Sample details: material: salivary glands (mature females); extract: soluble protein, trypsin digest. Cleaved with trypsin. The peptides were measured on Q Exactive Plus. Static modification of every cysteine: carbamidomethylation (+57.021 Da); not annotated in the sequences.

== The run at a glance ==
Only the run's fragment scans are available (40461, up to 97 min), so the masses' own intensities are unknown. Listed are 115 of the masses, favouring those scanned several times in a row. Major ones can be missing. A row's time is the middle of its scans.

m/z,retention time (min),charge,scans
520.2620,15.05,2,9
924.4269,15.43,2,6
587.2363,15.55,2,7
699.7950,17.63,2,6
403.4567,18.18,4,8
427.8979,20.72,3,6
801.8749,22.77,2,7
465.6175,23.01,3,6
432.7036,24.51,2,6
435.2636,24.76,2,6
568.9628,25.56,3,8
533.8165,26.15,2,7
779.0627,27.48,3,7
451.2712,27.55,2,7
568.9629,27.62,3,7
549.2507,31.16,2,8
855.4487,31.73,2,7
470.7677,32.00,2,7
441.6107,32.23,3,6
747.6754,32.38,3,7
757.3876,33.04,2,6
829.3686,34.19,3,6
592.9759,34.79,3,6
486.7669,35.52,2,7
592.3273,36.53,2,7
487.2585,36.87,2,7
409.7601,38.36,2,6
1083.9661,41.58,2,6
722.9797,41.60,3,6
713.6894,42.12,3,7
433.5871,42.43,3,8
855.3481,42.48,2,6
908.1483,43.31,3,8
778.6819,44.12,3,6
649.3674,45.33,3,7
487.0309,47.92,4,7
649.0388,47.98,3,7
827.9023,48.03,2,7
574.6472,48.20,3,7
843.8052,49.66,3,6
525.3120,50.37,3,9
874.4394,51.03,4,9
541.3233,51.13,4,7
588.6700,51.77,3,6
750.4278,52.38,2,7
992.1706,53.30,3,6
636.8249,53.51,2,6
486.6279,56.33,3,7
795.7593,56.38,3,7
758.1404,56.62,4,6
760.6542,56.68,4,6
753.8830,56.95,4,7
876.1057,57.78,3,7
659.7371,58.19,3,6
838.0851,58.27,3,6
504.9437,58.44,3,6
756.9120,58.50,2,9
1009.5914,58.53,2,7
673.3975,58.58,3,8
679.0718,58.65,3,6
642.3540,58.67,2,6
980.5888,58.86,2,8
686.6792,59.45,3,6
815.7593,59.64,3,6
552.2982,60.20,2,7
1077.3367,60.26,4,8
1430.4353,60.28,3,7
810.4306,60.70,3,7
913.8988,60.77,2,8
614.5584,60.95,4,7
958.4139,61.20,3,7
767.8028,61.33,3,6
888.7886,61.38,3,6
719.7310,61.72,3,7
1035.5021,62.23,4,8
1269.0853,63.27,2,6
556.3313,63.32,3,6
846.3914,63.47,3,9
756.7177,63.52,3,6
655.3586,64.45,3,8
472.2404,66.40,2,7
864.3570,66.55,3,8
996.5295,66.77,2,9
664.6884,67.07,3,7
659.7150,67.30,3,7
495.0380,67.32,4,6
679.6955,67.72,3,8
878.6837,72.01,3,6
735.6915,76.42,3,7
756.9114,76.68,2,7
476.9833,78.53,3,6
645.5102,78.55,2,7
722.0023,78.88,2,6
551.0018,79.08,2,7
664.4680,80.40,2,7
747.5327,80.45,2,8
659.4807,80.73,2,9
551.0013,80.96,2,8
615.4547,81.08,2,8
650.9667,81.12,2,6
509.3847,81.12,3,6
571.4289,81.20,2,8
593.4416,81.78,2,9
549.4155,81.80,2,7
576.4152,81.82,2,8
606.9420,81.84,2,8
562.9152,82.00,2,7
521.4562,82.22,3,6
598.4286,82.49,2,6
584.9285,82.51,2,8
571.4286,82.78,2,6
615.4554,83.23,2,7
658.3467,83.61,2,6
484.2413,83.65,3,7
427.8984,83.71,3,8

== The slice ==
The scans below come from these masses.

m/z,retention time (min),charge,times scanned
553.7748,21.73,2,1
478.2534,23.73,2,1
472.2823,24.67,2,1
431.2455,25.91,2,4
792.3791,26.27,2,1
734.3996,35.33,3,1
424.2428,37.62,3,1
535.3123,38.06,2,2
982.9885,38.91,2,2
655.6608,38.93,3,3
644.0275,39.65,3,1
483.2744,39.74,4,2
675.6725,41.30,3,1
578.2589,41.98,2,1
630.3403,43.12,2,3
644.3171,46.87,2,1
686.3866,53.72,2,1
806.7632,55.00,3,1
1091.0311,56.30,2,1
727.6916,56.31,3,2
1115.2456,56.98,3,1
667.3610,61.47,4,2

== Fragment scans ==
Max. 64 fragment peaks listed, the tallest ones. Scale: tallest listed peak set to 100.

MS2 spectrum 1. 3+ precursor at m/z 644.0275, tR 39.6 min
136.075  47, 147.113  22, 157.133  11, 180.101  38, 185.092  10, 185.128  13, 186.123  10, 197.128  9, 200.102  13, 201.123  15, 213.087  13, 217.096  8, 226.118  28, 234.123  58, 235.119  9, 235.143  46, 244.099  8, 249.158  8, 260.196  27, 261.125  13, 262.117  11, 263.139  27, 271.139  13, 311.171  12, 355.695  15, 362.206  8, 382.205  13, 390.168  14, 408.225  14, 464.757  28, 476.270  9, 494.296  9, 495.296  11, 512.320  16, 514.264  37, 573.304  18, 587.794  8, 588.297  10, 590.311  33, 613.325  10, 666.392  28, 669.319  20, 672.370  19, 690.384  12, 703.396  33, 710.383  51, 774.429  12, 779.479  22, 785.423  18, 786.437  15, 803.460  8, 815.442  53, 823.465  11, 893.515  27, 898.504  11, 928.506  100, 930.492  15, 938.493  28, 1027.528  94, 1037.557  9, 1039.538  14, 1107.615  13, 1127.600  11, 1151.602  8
Candidate: KGVNLPGINVDLPHISEK, probability 0.99
Peak labels:
  710.383 y6
  938.493 y8
  666.392 b7
  893.515 b9
  779.479 b8
  147.113 y1
  512.320 b5
  355.695 y6(2+)
  382.205 b4-17
  271.139 int GVN
  1107.615 b11
  495.296 b5-17
  823.465 y7
  186.123 b2
  613.325 y5
  1037.557 y9
  476.270 y4
  1151.602 y10

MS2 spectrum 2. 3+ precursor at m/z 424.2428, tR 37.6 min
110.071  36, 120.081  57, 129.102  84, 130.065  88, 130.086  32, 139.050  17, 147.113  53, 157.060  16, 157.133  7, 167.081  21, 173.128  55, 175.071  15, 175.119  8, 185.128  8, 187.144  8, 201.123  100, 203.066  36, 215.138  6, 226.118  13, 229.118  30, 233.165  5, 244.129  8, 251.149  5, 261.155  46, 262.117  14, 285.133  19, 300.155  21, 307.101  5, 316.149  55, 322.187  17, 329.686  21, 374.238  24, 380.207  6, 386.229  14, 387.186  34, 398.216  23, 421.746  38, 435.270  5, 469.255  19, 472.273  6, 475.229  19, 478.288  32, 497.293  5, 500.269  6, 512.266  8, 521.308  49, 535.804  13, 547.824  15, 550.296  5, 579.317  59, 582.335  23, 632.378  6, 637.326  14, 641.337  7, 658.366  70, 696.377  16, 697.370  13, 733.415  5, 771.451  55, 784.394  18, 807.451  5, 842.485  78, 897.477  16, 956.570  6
Candidate: ISDIALHFLNK, probability 0.99
Peak labels:
  201.123 b2
  129.102 y1-18
  842.485 y7
  658.366 y5
  579.317 y10(2+)
  120.081 immonium F
  771.451 y6
  316.149 b3
  173.128 a2
  147.113 y1
  521.308 y4
  261.155 y2
  421.746 y7(2+)
  203.066 int SD
  110.071 immonium H
  387.186 int SDIA
  478.288 y8(2+)
  130.086 y1-17
  229.118 int DI
  374.238 y3
  398.216 int LHF
  300.155 int DIA
  329.686 y5(2+)
  285.133 int HF
  469.255 int ALHF
  322.187 int ALH
  897.477 b8
  175.071 int SD-28
  386.229 y6(2+)
  535.804 y9(2+)
  185.128 int IA
  244.129 y2-17
  641.337 y5-17
  157.133 int IA-28
  500.269 b5
  472.273 a5
  251.149 int LH
  435.270 int IALH

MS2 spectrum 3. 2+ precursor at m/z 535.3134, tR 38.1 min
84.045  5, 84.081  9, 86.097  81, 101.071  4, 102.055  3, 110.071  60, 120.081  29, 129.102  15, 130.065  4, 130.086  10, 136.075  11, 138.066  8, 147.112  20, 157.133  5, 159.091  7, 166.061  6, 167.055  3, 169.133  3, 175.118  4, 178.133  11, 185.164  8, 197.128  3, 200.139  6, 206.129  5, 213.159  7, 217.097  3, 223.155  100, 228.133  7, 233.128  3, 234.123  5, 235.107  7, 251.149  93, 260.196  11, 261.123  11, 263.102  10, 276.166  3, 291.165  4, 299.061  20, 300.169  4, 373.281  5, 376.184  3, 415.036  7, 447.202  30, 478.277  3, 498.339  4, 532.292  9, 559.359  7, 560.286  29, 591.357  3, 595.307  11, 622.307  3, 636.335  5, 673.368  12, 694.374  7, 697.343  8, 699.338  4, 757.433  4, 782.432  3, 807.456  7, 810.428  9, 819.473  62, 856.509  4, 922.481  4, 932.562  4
Candidate: HLPYWLIK, probability 0.99
Peak labels:
  223.155 a2
  251.149 b2
  86.097 immonium L/I
  819.473 y6
  110.071 immonium H
  447.202 int PYW
  560.286 int LPYW
  147.112 y1
  129.102 y1-18
  673.368 int PYWLI
  136.075 immonium Y
  260.196 y2
  261.123 int PY
  130.086 y1-17
  84.081 immonium K-17
  810.428 b6
  697.343 b5
  559.359 y4
  159.091 immonium W
  373.281 y3
  932.562 y7
  300.169 int WL
  782.432 a6
  233.128 int PY-28

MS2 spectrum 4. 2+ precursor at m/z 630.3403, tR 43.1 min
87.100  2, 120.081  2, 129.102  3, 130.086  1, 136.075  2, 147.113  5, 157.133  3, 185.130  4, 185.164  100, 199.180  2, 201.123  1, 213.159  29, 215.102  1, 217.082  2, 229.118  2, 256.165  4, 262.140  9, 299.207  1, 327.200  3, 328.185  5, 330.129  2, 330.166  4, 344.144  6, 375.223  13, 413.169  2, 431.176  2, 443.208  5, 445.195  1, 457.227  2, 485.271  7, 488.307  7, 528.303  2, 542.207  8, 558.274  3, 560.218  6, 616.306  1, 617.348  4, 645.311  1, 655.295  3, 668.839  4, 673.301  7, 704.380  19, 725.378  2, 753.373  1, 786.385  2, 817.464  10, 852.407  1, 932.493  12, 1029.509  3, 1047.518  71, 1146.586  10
Candidate: VIDDLSELDIK, probability 0.95
Peak labels:
  185.164 a2
  1047.518 y9
  213.159 b2
  704.380 y6
  375.223 y3
  932.493 y8
  817.464 y7
  488.307 y4
  344.144 int IDD
  147.113 y1
  443.208 b4
  328.185 b3
  330.166 int LSE
  617.348 y5
  129.102 y1-18
  1029.509 y9-18
  457.227 int IDDL
  217.082 int SE
  431.176 int DDLS
  229.118 int ID
  445.195 int DLSE
  130.086 y1-17
  201.123 int LS

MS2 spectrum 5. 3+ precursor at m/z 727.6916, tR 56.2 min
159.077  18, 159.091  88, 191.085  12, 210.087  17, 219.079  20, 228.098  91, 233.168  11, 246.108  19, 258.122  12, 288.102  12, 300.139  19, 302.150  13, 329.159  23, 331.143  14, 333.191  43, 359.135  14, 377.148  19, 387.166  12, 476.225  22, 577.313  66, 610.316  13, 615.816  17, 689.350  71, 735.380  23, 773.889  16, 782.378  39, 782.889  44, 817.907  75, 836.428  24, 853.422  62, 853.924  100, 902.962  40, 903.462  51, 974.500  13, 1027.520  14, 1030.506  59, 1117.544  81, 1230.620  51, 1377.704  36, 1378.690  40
Candidate: AASMVSAWFLSGHTGTPFWK, probability 0.99
Peak labels:
  159.091 immonium W
  1117.544 y10
  817.907 y14(2+)
  689.350 y12(2+)
  577.313 y4
  1030.506 y9
  1230.620 y11
  333.191 y2
  836.428 y7
  735.380 y6
  219.079 int SM
  159.077 int AS
  615.816 y11(2+)
  191.085 int SM-28
  258.122 int AW

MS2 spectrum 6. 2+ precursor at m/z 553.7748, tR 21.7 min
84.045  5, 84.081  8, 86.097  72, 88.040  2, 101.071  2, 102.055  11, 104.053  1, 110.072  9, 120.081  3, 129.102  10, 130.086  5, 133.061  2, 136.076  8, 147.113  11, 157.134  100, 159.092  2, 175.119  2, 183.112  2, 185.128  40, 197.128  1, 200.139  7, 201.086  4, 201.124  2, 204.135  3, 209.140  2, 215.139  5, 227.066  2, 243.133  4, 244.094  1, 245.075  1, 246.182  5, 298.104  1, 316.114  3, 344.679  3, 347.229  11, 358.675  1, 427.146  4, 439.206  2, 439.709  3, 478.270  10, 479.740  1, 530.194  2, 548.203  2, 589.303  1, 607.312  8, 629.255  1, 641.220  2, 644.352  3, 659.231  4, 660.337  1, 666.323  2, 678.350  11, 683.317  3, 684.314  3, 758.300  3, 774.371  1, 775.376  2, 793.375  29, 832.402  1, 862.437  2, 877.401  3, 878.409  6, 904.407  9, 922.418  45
Candidate: ALEDAEMTVK, probability 0.99
Peak labels:
  157.134 a2
  86.097 immonium L/I
  922.418 y8
  185.128 b2
  793.375 y7
  678.350 y6
  347.229 y3
  147.113 y1
  102.055 immonium E
  478.270 y4
  129.102 y1-18
  904.407 y8-18
  84.081 immonium K-17
  607.312 y5
  246.182 y2
  130.086 y1-17
  215.139 int LE-28
  84.045 immonium E-18
  243.133 int LE
  201.086 int AE
  316.114 int EDA
  227.066 int ED-18
  201.124 int TV
  88.040 immonium D
  183.112 int TV-18
  245.075 int ED
  589.303 y5-18
  660.337 y6-18
  298.104 int EDA-18
  104.053 immonium M

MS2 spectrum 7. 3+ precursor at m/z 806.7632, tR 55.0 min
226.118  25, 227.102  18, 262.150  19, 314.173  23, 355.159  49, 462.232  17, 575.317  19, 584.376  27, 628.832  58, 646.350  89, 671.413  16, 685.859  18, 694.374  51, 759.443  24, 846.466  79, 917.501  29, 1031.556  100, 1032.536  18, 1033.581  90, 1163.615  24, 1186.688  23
Candidate: LPLTEFVFTNPQNASIAIAESR, probability 0.90
Peak labels:
  1031.556 y10
  646.350 y6
  846.466 y8
  628.832 y12(2+)
  917.501 y9
  226.118 int PQ
  759.443 y7
  314.173 int IAE
  262.150 y2
  575.317 y5
  685.859 y13(2+)
  462.232 y4

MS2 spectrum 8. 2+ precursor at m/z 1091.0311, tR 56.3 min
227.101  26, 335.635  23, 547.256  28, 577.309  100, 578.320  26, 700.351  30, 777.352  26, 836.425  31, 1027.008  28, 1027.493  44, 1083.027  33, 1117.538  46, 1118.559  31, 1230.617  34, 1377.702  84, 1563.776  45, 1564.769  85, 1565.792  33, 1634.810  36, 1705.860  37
The same neutral mass as scan 5, in a different charge state and at about the same time. Recurring here: that scan's y4, y7, y10 and y11.
Candidate: AASMVSAWFLSGHTGTPFWK, probability 0.90
Peak labels:
  577.309 y4
  1564.769 y13 13C
  1377.702 y12
  1117.538 y10
  1563.776 y13
  1634.810 y14
  1230.617 y11
  836.425 y7
  547.256 b6

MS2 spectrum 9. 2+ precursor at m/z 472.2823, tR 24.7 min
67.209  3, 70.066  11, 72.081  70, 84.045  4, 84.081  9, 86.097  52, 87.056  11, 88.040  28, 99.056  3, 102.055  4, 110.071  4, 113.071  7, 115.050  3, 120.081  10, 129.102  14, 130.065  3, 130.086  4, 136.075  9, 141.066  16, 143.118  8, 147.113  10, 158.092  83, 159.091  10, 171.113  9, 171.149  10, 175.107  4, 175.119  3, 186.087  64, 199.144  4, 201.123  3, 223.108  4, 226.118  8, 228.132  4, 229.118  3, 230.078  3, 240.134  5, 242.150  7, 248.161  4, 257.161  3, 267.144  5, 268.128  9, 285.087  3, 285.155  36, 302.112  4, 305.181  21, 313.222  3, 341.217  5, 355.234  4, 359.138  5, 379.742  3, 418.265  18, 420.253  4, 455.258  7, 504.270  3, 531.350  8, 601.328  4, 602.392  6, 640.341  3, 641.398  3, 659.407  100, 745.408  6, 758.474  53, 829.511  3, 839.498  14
Candidate: NAVGAIIGTK, probability 0.99
Peak labels:
  659.407 y7
  158.092 a2
  72.081 immonium V
  186.087 b2
  758.474 y8
  86.097 immonium L/I
  285.155 b3
  305.181 y3
  418.265 y4
  129.102 y1-18
  87.056 a1
  147.113 y1
  268.128 b3-17
  171.113 int AV
  84.081 immonium K-17
  531.350 y5
  143.118 int AV-28
  242.150 int GAI
  602.392 y6
  267.144 b3-18
  341.217 int VGAI
  130.086 y1-17
  248.161 y2
  228.132 int AVG
  355.234 int GAII
  641.398 y7-18
  829.511 y9
  257.161 a3
  379.742 y8(2+)

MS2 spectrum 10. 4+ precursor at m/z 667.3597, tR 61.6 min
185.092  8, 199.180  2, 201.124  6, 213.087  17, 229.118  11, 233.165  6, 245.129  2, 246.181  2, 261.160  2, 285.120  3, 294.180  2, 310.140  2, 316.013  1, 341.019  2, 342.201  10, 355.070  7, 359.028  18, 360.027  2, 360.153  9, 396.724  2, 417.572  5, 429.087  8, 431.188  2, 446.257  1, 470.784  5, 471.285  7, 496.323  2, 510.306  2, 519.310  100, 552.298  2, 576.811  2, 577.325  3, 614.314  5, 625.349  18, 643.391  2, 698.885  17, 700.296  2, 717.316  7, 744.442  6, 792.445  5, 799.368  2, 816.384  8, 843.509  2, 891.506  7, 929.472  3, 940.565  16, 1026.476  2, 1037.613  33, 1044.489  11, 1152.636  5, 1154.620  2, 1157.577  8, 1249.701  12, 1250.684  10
Candidate: not identified

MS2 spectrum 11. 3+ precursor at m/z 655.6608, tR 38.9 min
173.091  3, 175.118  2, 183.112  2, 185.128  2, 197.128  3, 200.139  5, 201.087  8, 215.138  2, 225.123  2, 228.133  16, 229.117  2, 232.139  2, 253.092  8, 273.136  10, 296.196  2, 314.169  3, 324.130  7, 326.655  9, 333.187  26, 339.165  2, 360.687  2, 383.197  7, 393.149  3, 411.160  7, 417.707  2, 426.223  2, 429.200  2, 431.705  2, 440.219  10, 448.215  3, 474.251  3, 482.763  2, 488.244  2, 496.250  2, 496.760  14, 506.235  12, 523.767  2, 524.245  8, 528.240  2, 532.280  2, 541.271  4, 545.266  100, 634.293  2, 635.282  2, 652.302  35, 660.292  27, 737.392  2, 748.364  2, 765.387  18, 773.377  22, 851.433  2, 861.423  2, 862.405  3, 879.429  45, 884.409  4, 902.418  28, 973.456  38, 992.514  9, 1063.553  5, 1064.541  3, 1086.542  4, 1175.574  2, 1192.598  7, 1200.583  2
Candidate: DHASIQLNIAEIDPDTGR, probability 0.99
Peak labels:
  545.266 y5
  879.429 b8
  973.456 y9
  652.302 b6
  902.418 y8
  660.292 y6
  333.187 y3
  773.377 y7
  765.387 b7
  228.133 int LN
  496.760 b9(2+)
  506.235 b5-18
  440.219 b8(2+)
  273.136 y5(2+)
  992.514 b9
  326.655 b6(2+)
  253.092 b2
  524.245 b5
  201.087 int AE
  324.130 b3
  383.197 b7(2+)
  1192.598 b11
  411.160 b4
  200.139 int LN-28
  1063.553 b10
  1086.542 y10
  884.409 y8-18
  448.215 y4
  173.091 int AE-28
  393.149 b4-18
  314.169 int IAE
  862.405 b8-17
  528.240 y5-17
  523.767 b10-17(2+)
  175.118 y1
  431.705 b8-17(2+)
  861.423 b8-18
  851.433 a8
  1175.574 b11-17
  634.293 b6-18
  532.280 b10(2+)
  229.117 int ID
  1200.583 y11
  185.128 int IA
  232.139 y2
  429.200 int AEID
  737.392 a7
  635.282 b6-17
  748.364 b7-17
  496.250 a5
  488.244 b9-17(2+)

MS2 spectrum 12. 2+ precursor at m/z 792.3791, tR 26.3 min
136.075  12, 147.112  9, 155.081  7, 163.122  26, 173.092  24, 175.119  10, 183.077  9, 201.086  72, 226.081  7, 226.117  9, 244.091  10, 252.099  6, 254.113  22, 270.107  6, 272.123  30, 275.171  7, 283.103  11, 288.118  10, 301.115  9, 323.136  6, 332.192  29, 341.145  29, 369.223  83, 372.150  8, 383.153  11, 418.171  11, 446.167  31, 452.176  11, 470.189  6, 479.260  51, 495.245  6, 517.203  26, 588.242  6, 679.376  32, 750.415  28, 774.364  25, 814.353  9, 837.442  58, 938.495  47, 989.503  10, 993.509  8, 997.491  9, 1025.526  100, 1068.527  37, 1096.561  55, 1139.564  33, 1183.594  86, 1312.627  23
Candidate: EAAESASTSASIFGGAK, probability 0.99
Peak labels:
  1025.526 y11
  1183.594 y13
  201.086 b2
  837.442 y9
  1096.561 y12
  479.260 y5
  938.495 y10
  679.376 y7
  272.123 b3
  332.192 y4
  750.415 y8
  173.092 a2
  1312.627 y14
  254.113 b3-18
  383.153 b4-18
  288.118 int AES
  183.077 b2-18
  147.112 y1
  275.171 y3
  470.189 b5-18
  270.107 int AES-18

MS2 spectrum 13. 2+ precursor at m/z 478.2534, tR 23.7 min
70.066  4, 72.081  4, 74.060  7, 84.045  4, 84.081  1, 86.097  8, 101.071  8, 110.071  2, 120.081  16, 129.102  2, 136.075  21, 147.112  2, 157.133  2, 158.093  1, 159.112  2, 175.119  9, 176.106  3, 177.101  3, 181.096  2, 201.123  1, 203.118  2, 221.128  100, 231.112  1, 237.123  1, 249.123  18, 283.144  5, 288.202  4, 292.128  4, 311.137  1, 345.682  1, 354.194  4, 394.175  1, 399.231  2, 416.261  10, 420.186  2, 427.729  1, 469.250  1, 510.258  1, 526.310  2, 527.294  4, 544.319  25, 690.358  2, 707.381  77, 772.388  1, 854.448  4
Candidate: TFYQQLR, probability 0.99
Peak labels:
  221.128 a2
  707.381 y5
  544.319 y4
  136.075 immonium Y
  249.123 b2
  120.081 immonium F
  416.261 y3
  175.119 y1
  86.097 immonium L/I
  101.071 immonium Q
  74.060 a1
  283.144 int FY-28
  292.128 int YQ
  84.045 immonium Q-17
  854.448 y6
  288.202 y2
  527.294 y4-17
  354.194 y5(2+)
  690.358 y5-17
  399.231 y3-17
  420.186 int YQQ
  526.310 y4-18
  345.682 y5-17(2+)
  427.729 y6(2+)
  158.093 y1-17
  311.137 int FY
  231.112 b2-18
  469.250 parent-18(2+)
  394.175 b3-18

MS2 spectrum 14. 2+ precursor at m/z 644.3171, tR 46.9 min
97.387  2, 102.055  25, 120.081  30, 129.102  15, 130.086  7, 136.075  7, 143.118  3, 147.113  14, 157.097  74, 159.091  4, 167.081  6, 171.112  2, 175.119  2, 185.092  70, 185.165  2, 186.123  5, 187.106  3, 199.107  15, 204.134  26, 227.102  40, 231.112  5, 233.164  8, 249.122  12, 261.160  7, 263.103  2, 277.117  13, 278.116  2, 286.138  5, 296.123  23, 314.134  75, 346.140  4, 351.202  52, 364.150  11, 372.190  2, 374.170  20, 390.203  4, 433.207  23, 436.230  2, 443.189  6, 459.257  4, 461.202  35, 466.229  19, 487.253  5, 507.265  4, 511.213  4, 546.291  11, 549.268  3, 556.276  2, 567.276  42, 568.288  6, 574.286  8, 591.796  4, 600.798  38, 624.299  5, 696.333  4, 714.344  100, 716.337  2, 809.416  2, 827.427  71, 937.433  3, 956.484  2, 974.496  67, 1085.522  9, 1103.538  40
Candidate: SPEFIFTDFGK, probability 0.99
Peak labels:
  714.344 y6
  314.134 b3
  157.097 a2
  827.427 y7
  185.092 b2
  974.496 y8
  351.202 y3
  567.276 y5
  1103.538 y9
  227.102 int PE
  600.798 y10(2+)
  461.202 b4
  120.081 immonium F
  204.134 y2
  102.055 immonium E
  296.123 b3-18
  433.207 a4
  374.170 int PEF
  466.229 y4
  129.102 y1-18
  199.107 int PE-28
  147.113 y1
  277.117 int EF
  249.122 int FT
  546.291 a5
  364.150 int FTD
  1085.522 y9-18
  233.164 int FI-28
  574.286 b5
  130.086 y1-17
  261.160 int FI
  443.189 b4-18
  167.081 b2-18
  286.138 a3
  186.123 y2-18
  487.253 int PEFI
  231.112 int FT-18
  346.140 int FTD-18
  696.333 y6-18
  591.796 y10-18(2+)
  390.203 int EFI
  937.433 b8
  549.268 y5-18
  187.106 y2-17
  956.484 y8-18
  809.416 y7-18
  263.103 int DF
  372.190 int EFI-18
  556.276 b5-18

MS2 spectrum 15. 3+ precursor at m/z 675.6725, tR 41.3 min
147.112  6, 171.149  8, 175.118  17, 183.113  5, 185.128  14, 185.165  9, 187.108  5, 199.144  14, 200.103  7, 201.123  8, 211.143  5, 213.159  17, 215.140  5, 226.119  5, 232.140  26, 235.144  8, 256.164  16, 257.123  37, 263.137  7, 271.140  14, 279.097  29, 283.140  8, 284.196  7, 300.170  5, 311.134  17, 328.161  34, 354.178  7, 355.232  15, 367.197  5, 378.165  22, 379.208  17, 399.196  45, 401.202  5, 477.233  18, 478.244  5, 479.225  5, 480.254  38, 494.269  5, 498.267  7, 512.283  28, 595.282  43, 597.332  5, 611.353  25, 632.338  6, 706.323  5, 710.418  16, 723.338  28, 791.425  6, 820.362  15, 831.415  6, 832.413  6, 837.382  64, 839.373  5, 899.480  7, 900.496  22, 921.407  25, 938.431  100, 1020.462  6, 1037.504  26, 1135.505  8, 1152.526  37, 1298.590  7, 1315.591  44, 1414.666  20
Candidate: GAQAAIVVYDVTNQDTFGR, probability 0.99
Peak labels:
  938.431 y8
  837.382 y7
  399.196 b5
  1315.591 y11
  595.282 y5
  480.254 y4
  1152.526 y10
  257.123 b3
  328.161 b4
  279.097 int YD
  723.338 y6
  512.283 b6
  232.140 y2
  1037.504 y9
  611.353 b7
  921.407 y8-17
  378.165 int VYD
  1414.666 y12
  477.233 int VVYD
  213.159 int IV
  175.118 y1
  311.134 b4-17
  379.208 y3
  256.164 int AAI
  710.418 b8
  355.232 int AAIV
  820.362 y7-17
  271.140 int AQA
  199.144 int VV
  185.128 int AI
  185.165 int IV-28
  201.123 int VT
  235.144 int VY-28
  171.149 int VV-28
  1135.505 y10-17
  263.137 int VY
  200.103 int AQ
  284.196 int AIV
  1020.462 y9-17
  494.269 b6-18
  183.113 int VT-18

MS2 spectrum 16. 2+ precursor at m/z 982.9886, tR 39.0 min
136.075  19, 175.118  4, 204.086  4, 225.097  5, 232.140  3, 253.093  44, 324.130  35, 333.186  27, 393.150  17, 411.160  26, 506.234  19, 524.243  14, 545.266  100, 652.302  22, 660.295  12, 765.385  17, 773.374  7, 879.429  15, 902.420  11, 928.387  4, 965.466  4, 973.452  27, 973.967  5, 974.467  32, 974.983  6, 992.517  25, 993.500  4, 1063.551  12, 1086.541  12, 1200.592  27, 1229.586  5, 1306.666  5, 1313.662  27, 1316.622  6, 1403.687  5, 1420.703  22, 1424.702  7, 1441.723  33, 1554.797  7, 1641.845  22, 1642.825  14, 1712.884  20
The same neutral mass as scan 11, at another charge and at about the same time. Shared peaks include scan 11's y3, y5, y6, y7, y8, y9, y10 and y11.
Candidate: DHASIQLNIAEIDPDTGR, probability 0.99
Peak labels:
  545.266 y5
  253.093 b2
  324.130 b3
  1441.723 y13
  974.467 parent-17(2+)
  333.186 y3
  1200.592 y11
  1313.662 y12
  973.452 y9
  411.160 b4
  992.517 b9
  1420.703 b13
  652.302 b6
  1641.845 y15
  1712.884 y16
  506.234 b5-18
  765.385 b7
  393.150 b4-18
  879.429 b8
  524.243 b5
  660.295 y6
  1063.551 b10
  1086.541 y10
  902.420 y8
  1554.797 y14
  1424.702 y13-17
  773.374 y7
  1403.687 b13-17
  973.967 parent-18(2+)
  225.097 a2
  175.118 y1
  232.140 y2

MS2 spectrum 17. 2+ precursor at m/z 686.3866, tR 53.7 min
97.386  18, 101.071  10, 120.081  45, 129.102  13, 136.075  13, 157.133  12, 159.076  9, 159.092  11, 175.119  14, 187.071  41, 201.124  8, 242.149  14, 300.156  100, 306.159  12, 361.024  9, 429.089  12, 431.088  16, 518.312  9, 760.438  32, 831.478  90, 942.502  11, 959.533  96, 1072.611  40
Candidate: DALLQAELLVMR, probability 0.99
Peak labels:
  300.156 b3
  959.533 y8
  831.478 y7
  187.071 b2
  1072.611 y9
  760.438 y6
  175.119 y1
  242.149 int LQ
  306.159 y2
  942.502 y8-17
  101.071 immonium Q
  518.312 y4
  159.076 a2

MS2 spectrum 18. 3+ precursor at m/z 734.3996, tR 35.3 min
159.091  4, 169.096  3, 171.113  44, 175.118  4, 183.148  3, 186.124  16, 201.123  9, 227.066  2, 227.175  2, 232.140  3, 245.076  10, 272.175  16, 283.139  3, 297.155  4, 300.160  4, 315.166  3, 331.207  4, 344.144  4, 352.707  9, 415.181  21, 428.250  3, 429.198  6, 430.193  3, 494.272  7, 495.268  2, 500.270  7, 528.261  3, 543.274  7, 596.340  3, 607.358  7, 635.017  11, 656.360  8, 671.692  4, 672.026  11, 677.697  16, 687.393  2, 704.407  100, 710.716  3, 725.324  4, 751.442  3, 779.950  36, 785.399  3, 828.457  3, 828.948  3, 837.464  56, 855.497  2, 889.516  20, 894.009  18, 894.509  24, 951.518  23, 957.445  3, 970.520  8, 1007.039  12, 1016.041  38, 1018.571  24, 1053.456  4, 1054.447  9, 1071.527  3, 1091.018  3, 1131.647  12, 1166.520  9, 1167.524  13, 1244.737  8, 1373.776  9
Candidate: AVEDLN(deam)GKELIEGKPLYVGR, probability 0.99
Peak labels:
  704.407 y6
  837.464 y15(2+)
  171.113 b2
  1016.041 y18(2+)
  779.950 y14(2+)
  1018.571 y9
  894.509 y16(2+) 13C
  951.518 y17(2+)
  415.181 b4
  889.516 y8
  894.009 y16(2+)
  186.124 int GK
  677.697 y18(3+)
  1007.039 y18-18(2+)
  1131.647 y10
  245.076 int ED
  352.707 y6(2+)
  1373.776 y12
  1244.737 y11
  494.272 y4
  607.358 y5
  500.270 a5
  331.207 y3
  175.118 y1
  344.144 int VED
  297.155 int GKE-18
  300.160 b3
  828.457 y15-18(2+)
  751.442 y13(2+)
  828.948 y15-17(2+)
  232.140 y2
  315.166 int GKE
  528.261 b5
  430.193 int N(deam)GKE
  710.716 y19(3+)
  428.250 int GKEL
  957.445 b9
  227.175 int LI
  227.066 int ED-18
  687.393 y12(2+)

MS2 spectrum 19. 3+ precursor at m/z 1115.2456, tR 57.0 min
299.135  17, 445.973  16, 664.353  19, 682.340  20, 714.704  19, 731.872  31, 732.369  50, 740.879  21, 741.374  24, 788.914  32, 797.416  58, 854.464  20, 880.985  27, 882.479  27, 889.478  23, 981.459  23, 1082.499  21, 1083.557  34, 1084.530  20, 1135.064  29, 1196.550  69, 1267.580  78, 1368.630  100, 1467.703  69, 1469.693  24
Candidate: QIVHQYISNPNSVILAVVTANTDMATSESLK, probability 0.90
Peak labels:
  1368.630 y13
  1267.580 y12
  1467.703 y14
  1196.550 y11
  797.416 b14(2+)
  732.369 b13-17(2+)
  1083.557 b9
  788.914 b14-17(2+)
  731.872 b13-18(2+)
  880.985 b16-17(2+)
  882.479 b7
  741.374 b13(2+) 13C
  889.478 b16(2+)
  981.459 y9
  1082.499 y10
  740.879 b13(2+)
  682.340 b12-18(2+)
  664.353 y6
  299.135 int SNP

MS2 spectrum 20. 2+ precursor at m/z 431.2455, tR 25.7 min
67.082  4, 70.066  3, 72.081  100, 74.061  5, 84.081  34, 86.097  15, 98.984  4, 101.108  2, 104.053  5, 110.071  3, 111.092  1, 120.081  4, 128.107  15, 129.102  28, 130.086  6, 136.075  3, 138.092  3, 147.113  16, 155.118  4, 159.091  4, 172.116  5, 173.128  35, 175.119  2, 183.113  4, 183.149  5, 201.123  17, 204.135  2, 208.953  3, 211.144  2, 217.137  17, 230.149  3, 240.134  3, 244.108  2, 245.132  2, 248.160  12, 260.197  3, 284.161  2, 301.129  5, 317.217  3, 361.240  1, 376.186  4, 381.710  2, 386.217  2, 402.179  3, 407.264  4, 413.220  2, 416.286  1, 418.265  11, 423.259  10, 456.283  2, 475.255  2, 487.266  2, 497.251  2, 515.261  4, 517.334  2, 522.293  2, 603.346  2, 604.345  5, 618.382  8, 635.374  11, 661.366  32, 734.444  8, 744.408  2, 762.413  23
Candidate: VTGWGLTK, probability 0.99
Peak labels:
  72.081 immonium V
  173.128 a2
  84.081 immonium K-17
  661.366 y6
  129.102 y1-18
  762.413 y7
  201.123 b2
  147.113 y1
  86.097 immonium L/I
  248.160 y2
  418.265 y4
  130.086 y1-17
  74.061 immonium T
  301.129 int GWG
  604.345 y5
  159.091 immonium W
  183.113 b2-18
  402.179 int TGWG
  240.134 b3-18
  230.149 a3
  244.108 int GW
  381.710 y7(2+)
  101.108 immonium K
  744.408 y7-18
  361.240 y3
Likely also present: KVIDFIK/2 at m/z 431.77, with y2 260.197, y3 407.264, b4 456.283, y4 522.293, b5 603.346, y5 635.374, y6 734.444

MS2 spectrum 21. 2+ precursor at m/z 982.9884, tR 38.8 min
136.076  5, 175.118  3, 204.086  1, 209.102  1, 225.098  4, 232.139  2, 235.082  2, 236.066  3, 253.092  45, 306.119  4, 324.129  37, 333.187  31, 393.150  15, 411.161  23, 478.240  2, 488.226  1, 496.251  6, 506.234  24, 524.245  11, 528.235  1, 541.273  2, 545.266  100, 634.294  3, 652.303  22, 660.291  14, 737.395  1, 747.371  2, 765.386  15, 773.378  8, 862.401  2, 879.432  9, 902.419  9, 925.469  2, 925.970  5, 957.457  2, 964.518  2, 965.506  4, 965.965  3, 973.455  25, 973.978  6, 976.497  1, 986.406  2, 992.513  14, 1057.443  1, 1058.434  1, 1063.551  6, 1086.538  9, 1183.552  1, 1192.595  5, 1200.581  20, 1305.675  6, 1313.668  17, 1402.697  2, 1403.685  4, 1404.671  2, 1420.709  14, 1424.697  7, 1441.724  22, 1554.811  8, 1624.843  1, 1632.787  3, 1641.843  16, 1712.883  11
Same precursor as scan 16 and at about the same time. Recurring here: that scan's y9, y10, y11, y12, y13, y14, y15 and y16.
Candidate: DHASIQLNIAEIDPDTGR, probability 0.99
Peak labels:
  545.266 y5
  253.092 b2
  324.129 b3
  333.187 y3
  973.455 y9
  506.234 b5-18
  411.161 b4
  652.303 b6
  1441.724 y13
  1200.581 y11
  1313.668 y12
  1641.843 y15
  765.386 b7
  393.150 b4-18
  992.513 b9
  660.291 y6
  1420.709 b13
  1712.883 y16
  524.245 b5
  879.432 b8
  902.419 y8
  1086.538 y10
  1554.811 y14
  773.378 y7
  1424.697 y13-17
  1063.551 b10
  1305.675 b12
  973.978 parent-18(2+)
  496.251 a5
  1192.595 b11
  925.970 y17(2+) 13C
  306.119 b3-18
  225.098 a2
  1403.685 b13-17
  175.118 y1
  634.294 b6-18
  1632.787 b15
  925.469 y17(2+)
  747.371 b7-18
  232.139 y2
  964.518 a9
  862.401 b8-17
  235.082 b2-18
  1402.697 b13-18
  737.395 a7
  209.102 int HA
  528.235 y5-17
  1183.552 y11-17

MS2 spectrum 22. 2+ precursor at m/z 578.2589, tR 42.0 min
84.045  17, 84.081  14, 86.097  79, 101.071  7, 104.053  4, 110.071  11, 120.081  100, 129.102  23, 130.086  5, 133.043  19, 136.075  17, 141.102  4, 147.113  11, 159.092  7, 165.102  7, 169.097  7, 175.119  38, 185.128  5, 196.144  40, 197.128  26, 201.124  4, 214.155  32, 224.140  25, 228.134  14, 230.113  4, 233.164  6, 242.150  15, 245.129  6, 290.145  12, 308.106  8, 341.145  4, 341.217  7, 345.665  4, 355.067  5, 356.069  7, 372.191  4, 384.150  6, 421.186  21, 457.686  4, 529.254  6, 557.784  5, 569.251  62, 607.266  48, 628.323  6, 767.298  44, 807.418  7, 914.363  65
Candidate: QLFCWMDR, probability 0.99
Peak labels:
  120.081 immonium F
  86.097 immonium L/I
  914.363 y6
  569.251 parent-18(2+)
  607.266 y4
  767.298 y5
  175.119 y1
  214.155 a2
  224.140 b2-18
  421.186 y3
  133.043 immonium C(cam)
  84.045 immonium Q-17
  242.150 b2
  290.145 y2
  308.106 int FC
  101.071 a1
  159.092 immonium W
  384.150 y5(2+)
  457.686 y6(2+)
  104.053 immonium M
  372.191 b3-17

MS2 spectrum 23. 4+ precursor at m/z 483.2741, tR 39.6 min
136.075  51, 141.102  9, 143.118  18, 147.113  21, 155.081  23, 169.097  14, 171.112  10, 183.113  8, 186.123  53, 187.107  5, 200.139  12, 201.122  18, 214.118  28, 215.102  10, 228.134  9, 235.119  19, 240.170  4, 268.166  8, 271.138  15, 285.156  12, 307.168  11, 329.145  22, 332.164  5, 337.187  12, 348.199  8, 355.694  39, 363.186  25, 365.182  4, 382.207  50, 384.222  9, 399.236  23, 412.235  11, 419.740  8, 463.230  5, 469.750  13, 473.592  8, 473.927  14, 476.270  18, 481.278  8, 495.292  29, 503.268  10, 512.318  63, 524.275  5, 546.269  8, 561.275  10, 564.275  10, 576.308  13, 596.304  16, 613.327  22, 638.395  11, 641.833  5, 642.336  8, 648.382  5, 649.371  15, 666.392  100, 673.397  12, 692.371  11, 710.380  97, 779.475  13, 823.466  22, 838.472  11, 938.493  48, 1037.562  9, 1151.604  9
Same neutral mass as scan 1, at another charge and at about the same time. Shared peaks include that scan's y4, y5, y6, y6(2+), y7, y8, y9 and y10.
Candidate: KGVNLPGINVDLPHISEK, probability 0.99
Peak labels:
  666.392 b7
  710.380 y6
  512.318 b5
  186.123 b2
  382.207 b4-17
  938.493 y8
  355.694 y6(2+)
  495.292 b5-17
  214.118 int VN
  363.186 y3
  399.236 b4
  155.081 int PG
  329.145 int NVD
  823.466 y7
  613.327 y5
  147.113 y1
  235.119 int PH
  143.118 int GI-28
  476.270 y4
  201.122 int IS
  596.304 y5-17
  271.138 int GVN
  649.371 b7-17
  169.097 b2-17
  473.927 y13(3+) 13C
  469.750 y8(2+)
  779.475 b8
  576.308 y10(2+)
  200.139 int NL-28
  285.156 int GIN
  638.395 a7
  412.235 y7(2+)
  692.371 y6-18
  307.168 y5(2+)
  215.102 int VD
  564.275 int PHISE
  171.112 int GI
  1037.562 y9
  384.222 int GVNL
  1151.604 y10
  228.134 int NL
  481.278 int PGINV
  473.592 y13(3+)
  183.113 int IS-18
  268.166 b3-17
  348.199 int LPH
  463.230 int DLPH
  648.382 b7-18
  187.107 int VD-28

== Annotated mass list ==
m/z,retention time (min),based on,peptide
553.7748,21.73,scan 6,ALEDAEMTVK
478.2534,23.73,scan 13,TFYQQLR
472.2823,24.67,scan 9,NAVGAIIGTK
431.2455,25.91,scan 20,VTGWGLTK
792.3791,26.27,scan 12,EAAESASTSASIFGGAK
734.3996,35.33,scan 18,AVEDLN(deam)GKELIEGKPLYVGR
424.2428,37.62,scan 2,ISDIALHFLNK
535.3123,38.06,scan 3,HLPYWLIK
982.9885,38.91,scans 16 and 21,DHASIQLNIAEIDPDTGR
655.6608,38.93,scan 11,DHASIQLNIAEIDPDTGR
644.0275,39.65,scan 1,KGVNLPGINVDLPHISEK
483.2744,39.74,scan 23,KGVNLPGINVDLPHISEK
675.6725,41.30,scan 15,GAQAAIVVYDVTNQDTFGR
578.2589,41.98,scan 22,QLFCWMDR
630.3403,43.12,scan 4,VIDDLSELDIK
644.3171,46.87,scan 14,SPEFIFTDFGK
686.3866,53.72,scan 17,DALLQAELLVMR
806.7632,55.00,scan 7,LPLTEFVFTNPQNASIAIAESR
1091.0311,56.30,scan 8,AASMVSAWFLSGHTGTPFWK
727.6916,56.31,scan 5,AASMVSAWFLSGHTGTPFWK
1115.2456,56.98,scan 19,QIVHQYISNPNSVILAVVTANTDMATSESLK
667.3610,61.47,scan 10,unknown